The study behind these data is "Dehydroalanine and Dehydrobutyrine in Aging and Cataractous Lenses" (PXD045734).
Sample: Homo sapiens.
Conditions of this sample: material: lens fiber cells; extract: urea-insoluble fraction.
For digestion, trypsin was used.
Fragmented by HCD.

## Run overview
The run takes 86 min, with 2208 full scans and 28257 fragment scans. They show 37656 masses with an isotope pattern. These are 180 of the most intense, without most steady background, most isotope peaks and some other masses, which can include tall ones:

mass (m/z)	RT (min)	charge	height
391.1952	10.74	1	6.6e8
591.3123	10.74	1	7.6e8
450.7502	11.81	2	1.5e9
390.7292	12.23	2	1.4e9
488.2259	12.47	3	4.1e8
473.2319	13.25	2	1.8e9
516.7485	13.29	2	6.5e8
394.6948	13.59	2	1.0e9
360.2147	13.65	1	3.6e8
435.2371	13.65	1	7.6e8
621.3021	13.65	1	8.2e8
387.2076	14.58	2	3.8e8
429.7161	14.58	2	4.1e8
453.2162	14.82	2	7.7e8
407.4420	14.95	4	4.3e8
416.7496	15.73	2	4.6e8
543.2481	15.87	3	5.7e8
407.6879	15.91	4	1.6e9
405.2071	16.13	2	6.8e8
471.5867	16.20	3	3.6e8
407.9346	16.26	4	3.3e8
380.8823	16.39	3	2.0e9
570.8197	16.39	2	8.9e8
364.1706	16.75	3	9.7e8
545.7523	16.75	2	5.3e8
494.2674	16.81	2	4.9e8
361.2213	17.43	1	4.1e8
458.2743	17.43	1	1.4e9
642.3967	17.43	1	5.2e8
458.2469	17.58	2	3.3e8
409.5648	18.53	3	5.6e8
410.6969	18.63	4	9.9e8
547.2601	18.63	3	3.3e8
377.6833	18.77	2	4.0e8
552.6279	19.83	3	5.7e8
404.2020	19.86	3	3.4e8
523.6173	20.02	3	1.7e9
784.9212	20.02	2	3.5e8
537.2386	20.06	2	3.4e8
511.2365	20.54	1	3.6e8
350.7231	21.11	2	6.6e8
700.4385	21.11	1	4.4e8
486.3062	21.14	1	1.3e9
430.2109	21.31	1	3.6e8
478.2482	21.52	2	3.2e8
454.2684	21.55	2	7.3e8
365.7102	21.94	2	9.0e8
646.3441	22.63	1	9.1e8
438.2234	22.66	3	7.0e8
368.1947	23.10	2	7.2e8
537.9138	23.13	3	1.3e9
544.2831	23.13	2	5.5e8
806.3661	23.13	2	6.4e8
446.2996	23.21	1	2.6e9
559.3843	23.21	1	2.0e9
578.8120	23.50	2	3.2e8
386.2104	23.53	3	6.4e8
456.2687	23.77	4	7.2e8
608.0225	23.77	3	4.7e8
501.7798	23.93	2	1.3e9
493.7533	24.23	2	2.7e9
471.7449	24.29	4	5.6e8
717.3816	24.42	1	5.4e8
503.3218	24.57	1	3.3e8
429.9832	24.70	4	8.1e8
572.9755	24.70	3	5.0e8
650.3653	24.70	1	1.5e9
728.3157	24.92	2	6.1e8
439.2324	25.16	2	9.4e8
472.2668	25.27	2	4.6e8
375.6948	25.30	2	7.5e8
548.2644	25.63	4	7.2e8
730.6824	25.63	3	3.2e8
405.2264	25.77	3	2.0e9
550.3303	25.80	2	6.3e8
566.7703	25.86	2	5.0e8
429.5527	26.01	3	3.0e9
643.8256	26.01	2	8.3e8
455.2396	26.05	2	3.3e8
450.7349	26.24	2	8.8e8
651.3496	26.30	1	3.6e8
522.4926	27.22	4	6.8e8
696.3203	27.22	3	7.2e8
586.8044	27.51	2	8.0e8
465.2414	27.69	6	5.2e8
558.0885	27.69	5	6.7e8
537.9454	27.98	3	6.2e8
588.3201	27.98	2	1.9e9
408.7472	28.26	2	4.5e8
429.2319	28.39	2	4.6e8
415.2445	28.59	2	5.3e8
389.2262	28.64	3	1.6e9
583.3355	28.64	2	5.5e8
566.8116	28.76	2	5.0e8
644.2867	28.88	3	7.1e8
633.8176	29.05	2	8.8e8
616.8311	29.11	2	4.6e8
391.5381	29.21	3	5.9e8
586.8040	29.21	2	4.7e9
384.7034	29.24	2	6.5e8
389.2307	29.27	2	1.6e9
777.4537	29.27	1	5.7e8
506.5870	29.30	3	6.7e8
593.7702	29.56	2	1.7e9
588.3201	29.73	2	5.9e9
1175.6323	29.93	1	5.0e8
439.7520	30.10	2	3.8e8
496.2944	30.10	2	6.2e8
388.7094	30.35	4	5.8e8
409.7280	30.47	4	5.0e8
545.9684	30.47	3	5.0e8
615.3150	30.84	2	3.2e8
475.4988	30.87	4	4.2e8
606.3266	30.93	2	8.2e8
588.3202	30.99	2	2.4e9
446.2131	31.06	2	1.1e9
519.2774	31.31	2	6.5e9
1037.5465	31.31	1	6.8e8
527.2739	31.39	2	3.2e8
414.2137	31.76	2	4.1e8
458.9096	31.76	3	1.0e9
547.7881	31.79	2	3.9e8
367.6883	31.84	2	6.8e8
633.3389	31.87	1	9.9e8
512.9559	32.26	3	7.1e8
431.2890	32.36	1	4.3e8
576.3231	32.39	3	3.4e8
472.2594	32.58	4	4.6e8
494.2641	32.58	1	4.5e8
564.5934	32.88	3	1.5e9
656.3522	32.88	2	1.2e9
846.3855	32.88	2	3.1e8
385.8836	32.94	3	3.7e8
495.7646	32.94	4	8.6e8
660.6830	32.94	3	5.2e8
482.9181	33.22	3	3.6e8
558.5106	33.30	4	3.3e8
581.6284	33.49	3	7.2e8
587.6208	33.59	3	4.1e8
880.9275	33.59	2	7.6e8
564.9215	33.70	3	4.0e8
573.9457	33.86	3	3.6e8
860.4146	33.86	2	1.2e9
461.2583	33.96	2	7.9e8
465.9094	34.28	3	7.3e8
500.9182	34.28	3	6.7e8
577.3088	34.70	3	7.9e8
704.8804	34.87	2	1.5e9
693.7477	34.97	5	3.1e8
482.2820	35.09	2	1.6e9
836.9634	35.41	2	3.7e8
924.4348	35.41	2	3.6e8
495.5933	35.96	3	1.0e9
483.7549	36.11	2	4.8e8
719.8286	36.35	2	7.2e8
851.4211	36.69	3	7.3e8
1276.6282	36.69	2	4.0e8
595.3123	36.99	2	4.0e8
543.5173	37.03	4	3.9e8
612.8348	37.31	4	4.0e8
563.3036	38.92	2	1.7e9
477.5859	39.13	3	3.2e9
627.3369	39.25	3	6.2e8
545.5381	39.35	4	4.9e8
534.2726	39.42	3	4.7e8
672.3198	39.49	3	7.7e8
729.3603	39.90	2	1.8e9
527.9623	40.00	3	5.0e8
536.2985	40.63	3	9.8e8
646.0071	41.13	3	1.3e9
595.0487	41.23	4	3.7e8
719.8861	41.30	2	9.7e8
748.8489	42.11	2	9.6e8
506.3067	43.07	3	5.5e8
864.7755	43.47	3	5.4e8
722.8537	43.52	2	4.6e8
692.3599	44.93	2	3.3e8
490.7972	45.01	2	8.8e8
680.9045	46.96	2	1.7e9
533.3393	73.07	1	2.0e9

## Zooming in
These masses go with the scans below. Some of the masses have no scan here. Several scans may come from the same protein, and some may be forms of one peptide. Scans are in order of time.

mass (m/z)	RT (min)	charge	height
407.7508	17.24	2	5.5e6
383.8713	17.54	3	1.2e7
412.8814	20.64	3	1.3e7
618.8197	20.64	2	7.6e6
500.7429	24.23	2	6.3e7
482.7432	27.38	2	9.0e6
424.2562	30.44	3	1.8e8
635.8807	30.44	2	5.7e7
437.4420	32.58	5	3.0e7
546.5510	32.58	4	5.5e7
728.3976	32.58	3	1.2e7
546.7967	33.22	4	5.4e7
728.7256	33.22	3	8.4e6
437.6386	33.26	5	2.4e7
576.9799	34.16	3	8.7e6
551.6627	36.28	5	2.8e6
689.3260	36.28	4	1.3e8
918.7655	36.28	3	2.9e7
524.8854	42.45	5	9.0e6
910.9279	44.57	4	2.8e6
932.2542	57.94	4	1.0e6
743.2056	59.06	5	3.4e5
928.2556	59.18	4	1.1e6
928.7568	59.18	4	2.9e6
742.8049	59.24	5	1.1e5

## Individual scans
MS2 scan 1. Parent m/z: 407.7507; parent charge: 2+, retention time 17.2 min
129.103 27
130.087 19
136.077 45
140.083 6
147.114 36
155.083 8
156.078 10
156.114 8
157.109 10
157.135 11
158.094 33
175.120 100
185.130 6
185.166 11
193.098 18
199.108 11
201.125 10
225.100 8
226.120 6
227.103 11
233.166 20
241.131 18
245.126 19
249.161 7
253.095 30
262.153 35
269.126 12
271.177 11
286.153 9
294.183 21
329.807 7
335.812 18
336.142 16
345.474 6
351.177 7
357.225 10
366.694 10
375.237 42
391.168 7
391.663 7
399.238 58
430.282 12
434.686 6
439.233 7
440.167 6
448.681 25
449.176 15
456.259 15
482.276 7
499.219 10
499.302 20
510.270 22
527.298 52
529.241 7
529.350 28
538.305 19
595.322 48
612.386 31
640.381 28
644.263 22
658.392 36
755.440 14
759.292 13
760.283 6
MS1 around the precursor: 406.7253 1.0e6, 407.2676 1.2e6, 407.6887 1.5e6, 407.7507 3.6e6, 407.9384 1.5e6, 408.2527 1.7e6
Hits:
1. REVAALR: 99%
Protein: Filensin (BFSP1, Q12934) (or a close relative)
Peak assignments: y1-H2O 157.109, y1-NH3 158.094, y1 175.120, b2-NH3 269.126, y2-NH3 271.177, b2 286.153, a3 357.225, precursor-NH3++ 399.238, y4 430.282, b4-NH3 439.233, b4 456.259, a5 499.302, b5-NH3 510.270, b5 527.298, y5 529.350, a6 612.386, b6 640.381, y6 658.392

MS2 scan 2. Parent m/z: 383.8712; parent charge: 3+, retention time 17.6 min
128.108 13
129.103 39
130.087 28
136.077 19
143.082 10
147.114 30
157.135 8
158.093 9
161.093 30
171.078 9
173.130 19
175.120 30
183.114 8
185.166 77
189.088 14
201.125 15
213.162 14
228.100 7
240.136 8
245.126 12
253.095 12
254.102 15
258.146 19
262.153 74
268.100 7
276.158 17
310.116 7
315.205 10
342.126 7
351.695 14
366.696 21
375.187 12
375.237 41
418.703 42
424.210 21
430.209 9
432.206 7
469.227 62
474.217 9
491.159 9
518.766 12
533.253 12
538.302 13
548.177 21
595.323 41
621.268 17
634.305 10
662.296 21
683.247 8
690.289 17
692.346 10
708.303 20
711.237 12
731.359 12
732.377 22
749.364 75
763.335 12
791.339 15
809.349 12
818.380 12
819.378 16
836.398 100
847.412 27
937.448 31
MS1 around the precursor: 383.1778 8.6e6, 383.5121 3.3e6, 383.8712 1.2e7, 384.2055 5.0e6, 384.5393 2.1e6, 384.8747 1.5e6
Hits:
1. IVTSGMREEK: 99%
Protein: Filensin (BFSP1, Q12934)
Peak assignments: y1-H2O 129.103, y1-NH3 130.087, y1 147.114, internal TS-CO 161.093, internal TS-H2O 171.078, internal VT-CO 173.130, internal VT-H2O 183.114, a2 185.166, internal TS 189.088, internal VT 201.125, b2 213.162, y2-H2O 258.146, y2 276.158, y6++ 375.187, y7++ 418.703, internal SGMR 432.206, y8++ 469.227, internal GMRE 474.217, y9++ 518.766, y5 692.346, y6-H2O 731.359, y6 749.364, y7-NH3 819.378, y7 836.398, y8 937.448

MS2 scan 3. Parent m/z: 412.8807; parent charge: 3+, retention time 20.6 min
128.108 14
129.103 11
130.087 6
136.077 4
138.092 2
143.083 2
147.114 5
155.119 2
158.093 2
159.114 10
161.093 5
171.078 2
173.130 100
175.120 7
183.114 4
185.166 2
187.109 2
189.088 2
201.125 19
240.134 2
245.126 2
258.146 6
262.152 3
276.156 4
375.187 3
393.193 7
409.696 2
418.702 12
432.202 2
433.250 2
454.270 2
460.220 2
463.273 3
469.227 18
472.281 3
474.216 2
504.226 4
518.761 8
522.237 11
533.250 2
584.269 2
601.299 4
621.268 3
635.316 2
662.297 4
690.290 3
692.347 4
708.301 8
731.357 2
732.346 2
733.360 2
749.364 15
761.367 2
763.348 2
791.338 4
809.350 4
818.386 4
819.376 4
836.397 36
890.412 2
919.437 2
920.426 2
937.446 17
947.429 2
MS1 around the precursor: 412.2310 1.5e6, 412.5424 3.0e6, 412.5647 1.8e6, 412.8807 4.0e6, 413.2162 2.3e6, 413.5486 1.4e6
Against scan 2, the neutral mass is about 87.03 Da heavier. Recurring here: scan 2's y5, y6, y6++, y7, y7++, y8, y8++ and y9++.
Hits:
1. SIVTSGMREEK: 99%
Protein: Filensin (BFSP1, Q12934)
Peak assignments: y1-H2O 129.103, y1-NH3 130.087, y1 147.114, internal TS-CO 161.093, internal TS-H2O 171.078, a2 173.130, b2-H2O 183.114, internal TS 189.088, b2 201.125, y2-H2O 258.146, y2 276.156, y6++ 375.187, y7-H2O++ 409.696, y7++ 418.702, internal SGMR 432.202, y8-H2O++ 460.220, y8++ 469.227, internal GMRE 474.216, y9++ 518.761, y5 692.347, y6-H2O 731.357, y6-NH3 732.346, y6 749.364, y7-H2O 818.386, y7-NH3 819.376, y7 836.397, y8-H2O 919.437, y8-NH3 920.426, y8 937.446

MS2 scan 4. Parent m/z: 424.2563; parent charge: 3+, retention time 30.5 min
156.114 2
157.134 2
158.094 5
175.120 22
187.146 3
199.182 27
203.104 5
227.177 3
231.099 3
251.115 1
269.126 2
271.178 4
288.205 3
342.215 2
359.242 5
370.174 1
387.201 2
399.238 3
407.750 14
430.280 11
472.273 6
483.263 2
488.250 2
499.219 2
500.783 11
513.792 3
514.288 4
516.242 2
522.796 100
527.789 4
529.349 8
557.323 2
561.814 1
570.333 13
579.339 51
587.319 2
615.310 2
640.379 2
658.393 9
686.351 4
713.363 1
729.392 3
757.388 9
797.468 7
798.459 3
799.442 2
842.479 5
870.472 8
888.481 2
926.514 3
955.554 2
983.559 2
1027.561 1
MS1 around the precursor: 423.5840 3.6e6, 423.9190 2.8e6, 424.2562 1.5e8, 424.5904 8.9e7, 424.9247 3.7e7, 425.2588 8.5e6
Relative to scan 1, the neutral mass is about 456.26 Da heavier. Recurring here: that scan's y1, y4, y5 and y6. Moved by the same mass: scan 1's b5 to 983.559 (b9 here).
Hits:
1. LLTEREVAALR: 99%
Protein: Filensin (BFSP1, Q12934)
Peak assignments: y1-NH3 158.094, y1 175.120, a2 199.182, internal TE-CO 203.104, b2 227.177, internal TE 231.099, y2-NH3 271.178, y2 288.205, y3-NH3 342.215, y3 359.242, internal TER 387.201, y7-NH3++ 399.238, y7++ 407.750, y4 430.280, y8++ 472.273, y9-H2O++ 513.792, y9-NH3++ 514.288, internal TERE 516.242, y9++ 522.796, y5 529.349, y10-H2O++ 570.333, y10++ 579.339, y6-H2O 640.379, y6 658.393, y7-NH3 797.468, y8-NH3 926.514, b9 983.559, y9-NH3 1027.561

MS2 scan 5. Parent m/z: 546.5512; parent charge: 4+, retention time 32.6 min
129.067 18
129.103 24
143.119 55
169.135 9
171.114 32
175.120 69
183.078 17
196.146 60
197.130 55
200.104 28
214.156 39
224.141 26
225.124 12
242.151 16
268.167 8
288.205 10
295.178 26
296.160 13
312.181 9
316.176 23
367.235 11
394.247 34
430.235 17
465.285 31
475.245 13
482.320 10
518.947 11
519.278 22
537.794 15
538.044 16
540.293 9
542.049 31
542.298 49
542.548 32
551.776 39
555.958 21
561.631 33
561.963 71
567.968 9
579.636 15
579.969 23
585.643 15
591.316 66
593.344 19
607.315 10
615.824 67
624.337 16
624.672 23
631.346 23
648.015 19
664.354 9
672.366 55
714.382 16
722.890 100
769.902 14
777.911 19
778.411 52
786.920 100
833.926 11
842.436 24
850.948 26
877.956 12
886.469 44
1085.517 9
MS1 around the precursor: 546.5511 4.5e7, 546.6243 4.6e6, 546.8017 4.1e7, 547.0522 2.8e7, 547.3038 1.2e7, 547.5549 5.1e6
Hits:
1. QLAVAQQTLKNELDRYHR: 99%
Protein: Filensin (BFSP1, Q12934)
Peak assignments: internal AV-CO 143.119, internal AV 171.114, y1 175.120, internal AQ 200.104, a2 214.156, b2-H2O 224.141, b2-NH3 225.124, b2 242.151, b3-H2O 295.178, b3-NH3 296.160, y2 312.181, y4++ 316.176, b4-H2O 394.247, y6++ 430.235, b5-H2O 465.285, y3 475.245, precursor-H2O++++ 542.049, precursor-NH3++++ 542.298, precursor-NH3++++ iso1 542.548, y8++ 551.776, y14+++ 591.316, b6-H2O 593.344, y9-NH3++ 607.315, y9++ 615.824, y15+++ 624.337, b16+++ 624.672, y4 631.346, y16+++ 648.015, y10++ 672.366, y11-NH3++ 714.382, y11++ 722.890, y12-H2O++ 777.911, y12-NH3++ 778.411, y12++ 786.920, y6-NH3 842.436, y13++ 850.948, y14-NH3++ 877.956, y14++ 886.469, y8-NH3 1085.517

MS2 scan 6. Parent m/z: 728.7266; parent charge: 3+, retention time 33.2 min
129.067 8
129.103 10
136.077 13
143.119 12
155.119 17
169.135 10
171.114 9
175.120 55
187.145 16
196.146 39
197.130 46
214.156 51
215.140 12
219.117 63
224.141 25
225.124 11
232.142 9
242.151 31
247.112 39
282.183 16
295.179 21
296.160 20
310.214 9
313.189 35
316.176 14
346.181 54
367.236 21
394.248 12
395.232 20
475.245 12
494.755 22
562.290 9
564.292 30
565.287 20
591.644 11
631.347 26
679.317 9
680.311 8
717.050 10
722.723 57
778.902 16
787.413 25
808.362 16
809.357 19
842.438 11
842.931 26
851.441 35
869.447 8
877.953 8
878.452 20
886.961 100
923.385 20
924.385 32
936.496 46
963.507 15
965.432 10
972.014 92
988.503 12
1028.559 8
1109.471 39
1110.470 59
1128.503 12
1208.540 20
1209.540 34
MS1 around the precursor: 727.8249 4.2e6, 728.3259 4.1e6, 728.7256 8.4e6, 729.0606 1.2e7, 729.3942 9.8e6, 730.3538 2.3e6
Compared with scan 5, this peptide measures about 0.98 Da heavier. The peaks in common include that scan's b2, y1, y3, y4 and y4++. Shifted by that mass, divided by the ion's charge: that scan's y12++ to 787.413, y13++ to 851.441, y14++ to 886.961.
Hits:
1. QLAVAQQTLKN[+0.9840]ELDRYHR: 85%
2. QLAVAQQ[+0.9840]TLKNELDRYHR: 10%
These differ only in where the modification sits.
Protein: Filensin (BFSP1, Q12934)
Peak assignments for the leading candidate: Imm-Y 136.077, internal AV-CO 143.119, internal AV 171.114, y1 175.120, internal TL-CO 187.145, internal TL-H2O 197.130, a2 214.156, internal TL 215.140, b2-H2O 224.141, b2-NH3 225.124, b2 242.151, b3-H2O 295.179, b3-NH3 296.160, b3 313.189, y4++ 316.176, b4-H2O 394.248, b4-NH3 395.232, y3 475.245, y7++ 494.755, y4 631.347, precursor-H2O+++ 722.723, y12-NH3++ 778.902, y12++ 787.413, y6-NH3 842.438, y13-NH3++ 842.931, y13++ 851.441, y14-H2O++ 877.953, y14-NH3++ 878.452, y14++ 886.961, y15++ 936.496, y16-NH3++ 963.507, y16++ 972.014, y7 988.503, y17++ 1028.559

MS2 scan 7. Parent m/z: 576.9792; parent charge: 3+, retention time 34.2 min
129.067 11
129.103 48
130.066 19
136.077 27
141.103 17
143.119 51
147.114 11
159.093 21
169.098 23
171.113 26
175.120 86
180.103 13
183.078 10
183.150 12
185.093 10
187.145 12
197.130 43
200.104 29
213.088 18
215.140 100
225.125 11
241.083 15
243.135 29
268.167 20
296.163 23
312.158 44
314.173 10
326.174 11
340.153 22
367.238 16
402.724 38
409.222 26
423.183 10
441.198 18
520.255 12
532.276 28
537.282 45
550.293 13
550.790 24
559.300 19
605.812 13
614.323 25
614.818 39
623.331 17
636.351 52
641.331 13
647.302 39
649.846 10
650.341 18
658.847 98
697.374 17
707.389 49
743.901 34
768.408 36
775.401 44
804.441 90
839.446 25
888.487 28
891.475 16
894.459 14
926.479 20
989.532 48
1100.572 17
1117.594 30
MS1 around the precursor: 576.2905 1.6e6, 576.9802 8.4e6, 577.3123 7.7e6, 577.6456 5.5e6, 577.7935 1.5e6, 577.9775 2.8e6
Hits:
1. Q[+0.9840]LAVAQQTLKN[+0.9840]ELDR: 98%
Protein: Filensin (BFSP1, Q12934)
Peak assignments: internal AV-CO 143.119, internal AV 171.113, y1 175.120, internal AQ 200.104, a2 215.140, b2-H2O 225.125, b2 243.135, b3-H2O 296.163, b3 314.173, y4 532.276, y9-H2O++ 550.293, y9-NH3++ 550.790, y9++ 559.300, y10-H2O++ 614.323, y10-NH3++ 614.818, y10++ 623.331, y5 647.302, y11-H2O++ 649.846, y11-NH3++ 650.341, y11++ 658.847, y13++ 743.901, y6 775.401, y7 888.487, y8 989.532, y9-NH3 1100.572, y9 1117.594

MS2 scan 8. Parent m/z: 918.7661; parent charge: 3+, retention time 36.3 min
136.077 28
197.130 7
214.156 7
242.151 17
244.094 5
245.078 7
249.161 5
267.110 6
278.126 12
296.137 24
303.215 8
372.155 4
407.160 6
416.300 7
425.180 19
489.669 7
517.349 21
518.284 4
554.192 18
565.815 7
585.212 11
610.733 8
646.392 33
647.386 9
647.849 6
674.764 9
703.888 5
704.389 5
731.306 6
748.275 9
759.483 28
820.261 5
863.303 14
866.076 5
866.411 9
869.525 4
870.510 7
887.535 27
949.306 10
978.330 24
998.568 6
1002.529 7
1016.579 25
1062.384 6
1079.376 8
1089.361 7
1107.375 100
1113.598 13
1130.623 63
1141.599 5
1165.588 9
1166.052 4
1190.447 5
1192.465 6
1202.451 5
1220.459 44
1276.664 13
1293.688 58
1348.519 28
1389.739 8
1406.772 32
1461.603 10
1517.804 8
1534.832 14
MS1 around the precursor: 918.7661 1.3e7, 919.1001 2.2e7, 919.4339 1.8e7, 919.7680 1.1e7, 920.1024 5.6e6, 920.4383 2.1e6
Hits:
1. SAHEC[+57.0215]YDDEIQLYNEQIETLRK: 99%
Protein: Filensin (BFSP1, Q12934)
Peak assignments: Imm-Y 136.077, internal IQ-CO 214.156, internal IQ 242.151, internal NE 244.094, internal DE 245.078, internal HE 267.110, b3-H2O 278.126, b3 296.137, y2 303.215, internal NEQ 372.155, internal YNE 407.160, y3 416.300, b4 425.180, b8++ 489.669, y4 517.349, b9++ 554.192, y9++ 565.815, b5 585.212, b10++ 610.733, y5 646.392, b11++ 674.764, y11++ 703.888, y11++ iso1 704.389, b12++ 731.306, b6 748.275, y6 759.483, b7 863.303, y20+++ 866.076, y20+++ iso1 866.411, y7-H2O 869.525, y7-NH3 870.510, y7 887.535, b8 978.330, y8-H2O 998.568, y8 1016.579, a9 1079.376, b9-H2O 1089.361, b9 1107.375, y9-NH3 1113.598, y9 1130.623, a10 1192.465, b10-H2O 1202.451, b10 1220.459, y10-NH3 1276.664, y10 1293.688, b11 1348.519, y11-NH3 1389.739, y11 1406.772, b12 1461.603, y12-NH3 1517.804, y12 1534.832

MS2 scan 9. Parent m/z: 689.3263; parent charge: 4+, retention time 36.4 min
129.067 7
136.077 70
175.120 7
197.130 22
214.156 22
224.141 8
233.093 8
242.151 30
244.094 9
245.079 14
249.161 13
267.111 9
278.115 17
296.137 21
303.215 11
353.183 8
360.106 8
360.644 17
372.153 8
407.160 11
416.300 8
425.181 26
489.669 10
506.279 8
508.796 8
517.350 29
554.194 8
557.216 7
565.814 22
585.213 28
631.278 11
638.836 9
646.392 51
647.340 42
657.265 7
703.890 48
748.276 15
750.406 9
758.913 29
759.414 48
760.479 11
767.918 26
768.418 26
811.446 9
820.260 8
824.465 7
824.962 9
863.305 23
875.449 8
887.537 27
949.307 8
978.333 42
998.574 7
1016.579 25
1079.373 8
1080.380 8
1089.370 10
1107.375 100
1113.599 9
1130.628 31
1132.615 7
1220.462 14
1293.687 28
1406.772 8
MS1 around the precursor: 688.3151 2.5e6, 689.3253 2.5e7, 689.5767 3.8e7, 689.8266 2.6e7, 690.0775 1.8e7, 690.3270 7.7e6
Same neutral mass as scan 8, in a different charge state and at about the same time. Recurring here: scan 8's y5, y7, y8, y9, y9++, y10, y11 and y11++.
Hits:
1. SAHEC[+57.0215]YDDEIQLYNEQIETLRK: 99%
Protein: Filensin (BFSP1, Q12934)
Peak assignments: Imm-Y 136.077, internal IQ-CO 214.156, internal IQ 242.151, internal NE 244.094, internal DE 245.079, internal HE 267.111, internal YN 278.115, b3 296.137, y2 303.215, internal DDE 360.106, internal NEQ 372.153, internal YNE 407.160, y3 416.300, b4 425.181, b8++ 489.669, y8++ 508.796, y4 517.350, b9++ 554.194, a5 557.216, y9++ 565.814, b5 585.213, y10-NH3++ 638.836, y5 646.392, y11++ 703.890, b6 748.276, y12-H2O++ 758.913, y12-H2O++ iso1 759.414, y12++ 767.918, y12++ iso1 768.418, y13++ 824.465, y13++ iso1 824.962, b7 863.305, y7 887.537, b8 978.333, y8-H2O 998.574, y8 1016.579, a9 1079.373, a9 iso1 1080.380, b9-H2O 1089.370, b9 1107.375, y9-NH3 1113.599, y9 1130.628, b10 1220.462, y10 1293.687, y11 1406.772

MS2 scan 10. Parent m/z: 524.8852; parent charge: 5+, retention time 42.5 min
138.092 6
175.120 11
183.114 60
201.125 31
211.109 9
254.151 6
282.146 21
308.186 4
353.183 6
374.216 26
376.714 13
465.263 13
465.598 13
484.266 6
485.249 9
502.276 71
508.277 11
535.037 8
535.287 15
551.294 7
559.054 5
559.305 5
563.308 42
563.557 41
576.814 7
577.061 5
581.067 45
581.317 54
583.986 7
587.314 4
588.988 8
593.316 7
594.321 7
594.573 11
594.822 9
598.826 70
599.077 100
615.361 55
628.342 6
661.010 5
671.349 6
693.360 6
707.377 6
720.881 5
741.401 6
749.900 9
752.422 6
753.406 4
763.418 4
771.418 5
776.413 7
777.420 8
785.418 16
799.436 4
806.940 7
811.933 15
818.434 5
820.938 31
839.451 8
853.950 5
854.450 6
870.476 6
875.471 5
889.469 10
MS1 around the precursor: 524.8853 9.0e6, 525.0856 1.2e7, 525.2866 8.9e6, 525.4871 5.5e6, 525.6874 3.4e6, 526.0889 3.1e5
Hits:
1. EVAALRSQ[+0.9840]LEEGREVLSHLQAQR: 85%
Protein: Filensin (BFSP1, Q12934)
Peak assignments: y1 175.120, a2 201.125, b2-H2O 211.109, b3-H2O 282.146, y5++ 308.186, b4-H2O 353.183, y3 374.216, y6++ 376.714, y12+++ 465.263, y12+++ iso1 465.598, y4-H2O 484.266, y4-NH3 485.249, y4 502.276, y13+++ 508.277, y14+++ 551.294, y15+++ 588.988, y5 615.361, y17+++ 661.010, b13++ 720.881, y6 752.422, y13-NH3++ 753.406, y7 839.451

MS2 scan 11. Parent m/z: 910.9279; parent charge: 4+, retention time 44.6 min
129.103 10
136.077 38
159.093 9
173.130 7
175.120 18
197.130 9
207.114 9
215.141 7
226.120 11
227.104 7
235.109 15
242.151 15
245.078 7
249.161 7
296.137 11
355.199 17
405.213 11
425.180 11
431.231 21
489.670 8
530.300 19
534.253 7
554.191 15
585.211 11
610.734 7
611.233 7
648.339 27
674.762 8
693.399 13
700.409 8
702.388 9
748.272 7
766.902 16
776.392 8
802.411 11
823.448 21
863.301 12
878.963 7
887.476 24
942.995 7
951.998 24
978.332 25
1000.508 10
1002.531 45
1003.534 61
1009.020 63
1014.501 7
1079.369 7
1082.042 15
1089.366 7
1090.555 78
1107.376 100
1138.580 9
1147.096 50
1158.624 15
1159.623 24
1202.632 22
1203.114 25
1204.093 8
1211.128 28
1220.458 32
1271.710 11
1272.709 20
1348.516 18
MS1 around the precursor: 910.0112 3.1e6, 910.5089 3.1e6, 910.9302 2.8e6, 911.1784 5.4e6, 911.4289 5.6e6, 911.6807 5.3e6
Against scan 8, this peptide measures about 886.41 Da heavier. Recurring here: that scan's b8, b8++, b9, b9++, b10, b10++, b11 and b11++. Shifted by that mass, divided by the ion's charge: scan 8's y9++ to 1009.020 (y16++ here), y11++ to 1147.096 (y18++ here).
Hits:
1. SAHEC[+57.0215]YDDEIQLYNEQIETLRKEIEETER: 99%
Protein: Filensin (BFSP1, Q12934)
Peak assignments: Imm-Y 136.077, y1 175.120, internal TL-H2O 197.130, internal TL 215.141, internal IQ 242.151, internal DE 245.078, b3 296.137, y3 405.213, b4 425.180, b8++ 489.670, y4 534.253, b9++ 554.191, b5 585.211, b10++ 610.734, b10++ iso1 611.233, b11++ 674.762, y11++ 702.388, b6 748.272, y12++ 766.902, y13++ 823.448, b7 863.301, y14-NH3++ 878.963, y14++ 887.476, y15-H2O++ 942.995, y15++ 951.998, b8 978.332, y16-NH3++ 1000.508, y16++ 1009.020, y17-NH3++ 1082.042, b9-H2O 1089.366, y17++ 1090.555, b9 1107.376, y18-NH3++ 1138.580, y18++ 1147.096, y19++ 1211.128, b10 1220.458, b11 1348.516

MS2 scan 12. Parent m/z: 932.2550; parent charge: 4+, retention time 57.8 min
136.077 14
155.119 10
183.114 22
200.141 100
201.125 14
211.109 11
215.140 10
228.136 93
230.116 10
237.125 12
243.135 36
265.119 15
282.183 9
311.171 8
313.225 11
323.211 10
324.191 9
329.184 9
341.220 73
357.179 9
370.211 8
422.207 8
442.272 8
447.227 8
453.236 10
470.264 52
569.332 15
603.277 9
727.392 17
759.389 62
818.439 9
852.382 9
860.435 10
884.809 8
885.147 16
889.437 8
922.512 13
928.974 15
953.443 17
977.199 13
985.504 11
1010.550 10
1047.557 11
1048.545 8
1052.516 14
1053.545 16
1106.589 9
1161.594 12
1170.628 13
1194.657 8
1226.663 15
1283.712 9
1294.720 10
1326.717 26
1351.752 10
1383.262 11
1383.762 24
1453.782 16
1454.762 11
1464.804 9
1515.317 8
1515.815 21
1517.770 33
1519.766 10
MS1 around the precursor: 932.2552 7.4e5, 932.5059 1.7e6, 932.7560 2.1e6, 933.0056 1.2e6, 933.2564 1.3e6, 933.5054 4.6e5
Hits:
1. NLLEVQTYISILQQIIHTTPPASIVTSGM[+15.9949]REEK: 99%
Protein: Filensin (BFSP1, Q12934)
Peak assignments: Imm-Y 136.077, internal IS-H2O 183.114, a2 200.141, internal IS 201.125, b2-NH3 211.109, internal LE-CO 215.140, b2 228.136, internal QT 230.116, internal TY-CO 237.125, internal LE 243.135, internal TY 265.119, internal VQT-H2O 311.171, a3 313.225, b3-H2O 323.211, b3-NH3 324.191, internal VQT 329.184, b3 341.220, internal EVQ 357.179, internal LQQ 370.211, a4 442.272, b4-NH3 453.236, b4 470.264, b5 569.332, y14-CH4SO++ 727.392, y14++ 759.389, y7 852.382, y16++ 860.435, y24+++ 884.809, y24+++ iso1 885.147, y8-CH4SO 889.437, y25+++ 922.512, y17++ 928.974, y8 953.443, y18++ 985.504, y27+++ 1010.550, y9 1052.516, b10 1161.594, y22-CH4SO++ 1194.657, y22++ 1226.663, y24-CH4SO++ 1294.720, y24++ 1326.717, y25++ 1383.262, y25++ iso1 1383.762, y14-CH4SO 1453.782, y26++ 1464.804, y27++ 1515.317, b13 1515.815, y14 1517.770

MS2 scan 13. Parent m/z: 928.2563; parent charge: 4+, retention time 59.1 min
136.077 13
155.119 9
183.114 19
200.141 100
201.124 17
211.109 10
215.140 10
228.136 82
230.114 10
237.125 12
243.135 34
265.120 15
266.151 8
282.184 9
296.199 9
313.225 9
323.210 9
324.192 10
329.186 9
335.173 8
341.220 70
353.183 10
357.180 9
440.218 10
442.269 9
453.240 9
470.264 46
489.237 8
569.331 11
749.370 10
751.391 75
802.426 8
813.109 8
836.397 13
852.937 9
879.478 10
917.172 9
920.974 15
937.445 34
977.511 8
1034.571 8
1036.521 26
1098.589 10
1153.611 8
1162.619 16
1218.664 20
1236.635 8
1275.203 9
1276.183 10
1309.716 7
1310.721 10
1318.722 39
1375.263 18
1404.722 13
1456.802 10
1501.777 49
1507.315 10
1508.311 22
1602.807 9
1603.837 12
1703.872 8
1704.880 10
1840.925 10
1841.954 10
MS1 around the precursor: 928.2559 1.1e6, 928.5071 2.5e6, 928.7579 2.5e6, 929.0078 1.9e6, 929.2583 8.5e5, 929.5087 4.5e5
Against scan 12, the neutral mass is about 15.99 Da lighter. Shared peaks include scan 12's b2, b3, b4 and b5. Shifted by that mass, divided by the ion's charge: that scan's y7 to 836.397, y8 to 937.445, y9 to 1036.521, y14 to 1501.777, y14++ to 751.391.
Hits:
1. NLLEVQTYISILQQIIHTTPPASIVTSGMREEK: 99%
Protein: Filensin (BFSP1, Q12934)
Peak assignments: Imm-Y 136.077, internal IS-H2O 183.114, a2 200.141, internal IS 201.124, b2-NH3 211.109, internal LE-CO 215.140, b2 228.136, internal QT 230.114, internal TY-CO 237.125, internal LE 243.135, internal TY 265.120, internal PPA 266.151, a3 313.225, b3-H2O 323.210, b3-NH3 324.192, internal VQT 329.186, b3 341.220, internal PPAS 353.183, internal EVQ 357.180, a4 442.269, b4-NH3 453.240, b4 470.264, b5 569.331, y6 749.370, y14++ 751.391, y7 836.397, y24+++ 879.478, y25+++ 917.172, y17++ 920.974, y8 937.445, y18++ 977.511, y9 1036.521, y21-NH3++ 1153.611, y22++ 1218.664, y11 1236.635, y23++ 1275.203, y24-H2O++ 1309.716, y24++ 1318.722, y25++ 1375.263, y13 1404.722, y26++ 1456.802, y14 1501.777, y27++ 1507.315, y15 1602.807, y16 1703.872, y16 iso1 1704.880, y17 1840.925

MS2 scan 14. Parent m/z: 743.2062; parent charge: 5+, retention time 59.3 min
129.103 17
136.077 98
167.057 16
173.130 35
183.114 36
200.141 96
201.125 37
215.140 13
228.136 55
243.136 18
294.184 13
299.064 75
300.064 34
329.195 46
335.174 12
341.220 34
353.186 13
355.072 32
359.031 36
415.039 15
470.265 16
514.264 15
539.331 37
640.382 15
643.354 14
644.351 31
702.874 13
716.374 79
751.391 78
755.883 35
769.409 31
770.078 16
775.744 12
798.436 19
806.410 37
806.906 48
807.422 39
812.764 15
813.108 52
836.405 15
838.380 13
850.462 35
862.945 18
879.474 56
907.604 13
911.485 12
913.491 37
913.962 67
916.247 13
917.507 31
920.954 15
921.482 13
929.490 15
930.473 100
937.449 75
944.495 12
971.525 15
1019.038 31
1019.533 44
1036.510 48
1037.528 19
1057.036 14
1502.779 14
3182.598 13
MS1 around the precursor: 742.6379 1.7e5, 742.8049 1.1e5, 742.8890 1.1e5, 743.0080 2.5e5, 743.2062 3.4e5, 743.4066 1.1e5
Hits:
1. NLLEVQTYISILQQIIHTTPPASIVTSGMREEK isolated at M+2: 80%
Protein: Filensin (BFSP1, Q12934), if the peptide is right
Peak assignments: y1-H2O 129.103, Imm-Y 136.077, a2 200.141, b2 228.136, b3 341.220, internal PPAS 353.186, b4 470.265, y13++ 702.874, y14++ 751.391, b7 798.436, y22+++ 812.764, y7 836.405, y23+++ 850.462, y24+++ 879.474, y17++ 920.954, y8 937.449, y26+++ 971.525, y9 1036.510

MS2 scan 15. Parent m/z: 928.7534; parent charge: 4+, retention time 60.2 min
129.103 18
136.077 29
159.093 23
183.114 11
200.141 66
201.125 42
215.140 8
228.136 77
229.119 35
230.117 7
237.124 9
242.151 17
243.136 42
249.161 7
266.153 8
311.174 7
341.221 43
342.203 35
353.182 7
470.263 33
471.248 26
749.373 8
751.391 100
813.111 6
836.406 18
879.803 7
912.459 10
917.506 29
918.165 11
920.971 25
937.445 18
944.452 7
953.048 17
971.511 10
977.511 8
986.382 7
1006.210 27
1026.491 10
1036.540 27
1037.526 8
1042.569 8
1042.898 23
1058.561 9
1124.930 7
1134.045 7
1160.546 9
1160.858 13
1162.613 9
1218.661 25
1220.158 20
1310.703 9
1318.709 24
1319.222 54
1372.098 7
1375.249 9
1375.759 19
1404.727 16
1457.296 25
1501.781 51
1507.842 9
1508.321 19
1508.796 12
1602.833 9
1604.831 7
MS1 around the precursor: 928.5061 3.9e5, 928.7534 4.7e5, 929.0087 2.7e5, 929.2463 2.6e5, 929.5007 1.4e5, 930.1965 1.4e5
Hits:
1. NLLEVQ[+0.9840]TYISILQQIIHTTPPASIVTSGMREEK isolated at M+1: 45%
2. NLLEVQTYISILQ[+0.9840]QIIHTTPPASIVTSGMREEK isolated at M+1: 40%
Protein: Filensin (BFSP1, Q12934)
Peak assignments for the leading candidate: y1-H2O 129.103, Imm-Y 136.077, internal IS-H2O 183.114, a2 200.141, internal IS 201.125, internal LE-CO 215.140, b2 228.136, internal EV 229.119, internal LQ 242.151, internal LE 243.136, internal PPA 266.153, b3 341.221, internal LEV 342.203, internal PPAS 353.182, b4 470.263, internal LEVQ[+0.9840] 471.248, y6 749.373, y14++ 751.391, y7 836.406, y17-NH3++ 912.459, y17++ 920.971, y8 937.445, y26+++ 971.511, y18++ 977.511, b9-NH3 1058.561, b10 1162.613, y22++ 1218.661, y24++ 1318.709, y24++ iso1 1319.222, y25++ 1375.249, y25++ iso1 1375.759, y13 1404.727, y14 1501.781, y15 1602.833

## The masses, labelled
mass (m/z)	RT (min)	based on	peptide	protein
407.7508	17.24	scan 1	REVAALR	BFSP1 (or a close relative)
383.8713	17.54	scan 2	IVTSGMREEK	BFSP1
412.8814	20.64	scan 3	SIVTSGMREEK	BFSP1
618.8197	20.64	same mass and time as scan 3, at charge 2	SIVTSGMREEK	BFSP1
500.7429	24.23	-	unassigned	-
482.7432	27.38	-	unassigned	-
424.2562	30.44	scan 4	LLTEREVAALR	BFSP1
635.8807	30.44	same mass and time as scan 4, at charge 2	LLTEREVAALR	BFSP1
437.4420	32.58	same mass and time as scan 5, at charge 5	QLAVAQQTLKNELDRYHR	BFSP1
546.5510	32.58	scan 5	QLAVAQQTLKNELDRYHR	BFSP1
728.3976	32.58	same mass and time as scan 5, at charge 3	QLAVAQQTLKNELDRYHR	BFSP1
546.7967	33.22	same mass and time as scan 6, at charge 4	QLAVAQQTLKN[+0.9840]ELDRYHR (site uncertain)	BFSP1
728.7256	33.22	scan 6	QLAVAQQTLKN[+0.9840]ELDRYHR (site uncertain)	BFSP1
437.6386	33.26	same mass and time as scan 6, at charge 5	QLAVAQQTLKN[+0.9840]ELDRYHR (site uncertain)	BFSP1
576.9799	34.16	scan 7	Q[+0.9840]LAVAQQTLKN[+0.9840]ELDR	BFSP1
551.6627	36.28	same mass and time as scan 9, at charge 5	SAHEC[+57.0215]YDDEIQLYNEQIETLRK	BFSP1
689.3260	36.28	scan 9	SAHEC[+57.0215]YDDEIQLYNEQIETLRK	BFSP1
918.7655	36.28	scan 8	SAHEC[+57.0215]YDDEIQLYNEQIETLRK	BFSP1
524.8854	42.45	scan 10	EVAALRSQ[+0.9840]LEEGREVLSHLQAQR	BFSP1
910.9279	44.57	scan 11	SAHEC[+57.0215]YDDEIQLYNEQIETLRKEIEETER	BFSP1
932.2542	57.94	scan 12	NLLEVQTYISILQQIIHTTPPASIVTSGM[+15.9949]REEK	BFSP1
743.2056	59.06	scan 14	NLLEVQTYISILQQIIHTTPPASIVTSGMREEK isolated at M+2 (uncertain)	BFSP1, if the peptide is right
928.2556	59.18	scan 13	NLLEVQTYISILQQIIHTTPPASIVTSGMREEK	BFSP1
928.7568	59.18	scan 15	NLLEVQ[+0.9840]TYISILQQIIHTTPPASIVTSGMREEK isolated at M+1 (uncertain)	BFSP1
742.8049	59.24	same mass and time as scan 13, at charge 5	NLLEVQTYISILQQIIHTTPPASIVTSGMREEK	BFSP1

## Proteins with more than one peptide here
- Scans 1, 2, 3, 4, 5, 6, 7, 8, 9, 10, 11, 12, 13 and 15: 10 peptides of Filensin (BFSP1, Q12934). These scans cover residues 179-239, 255-283 and 294-311 of its 665 residues. 1 of the peptides could also come from a close relative. Scan 14 may belong here too.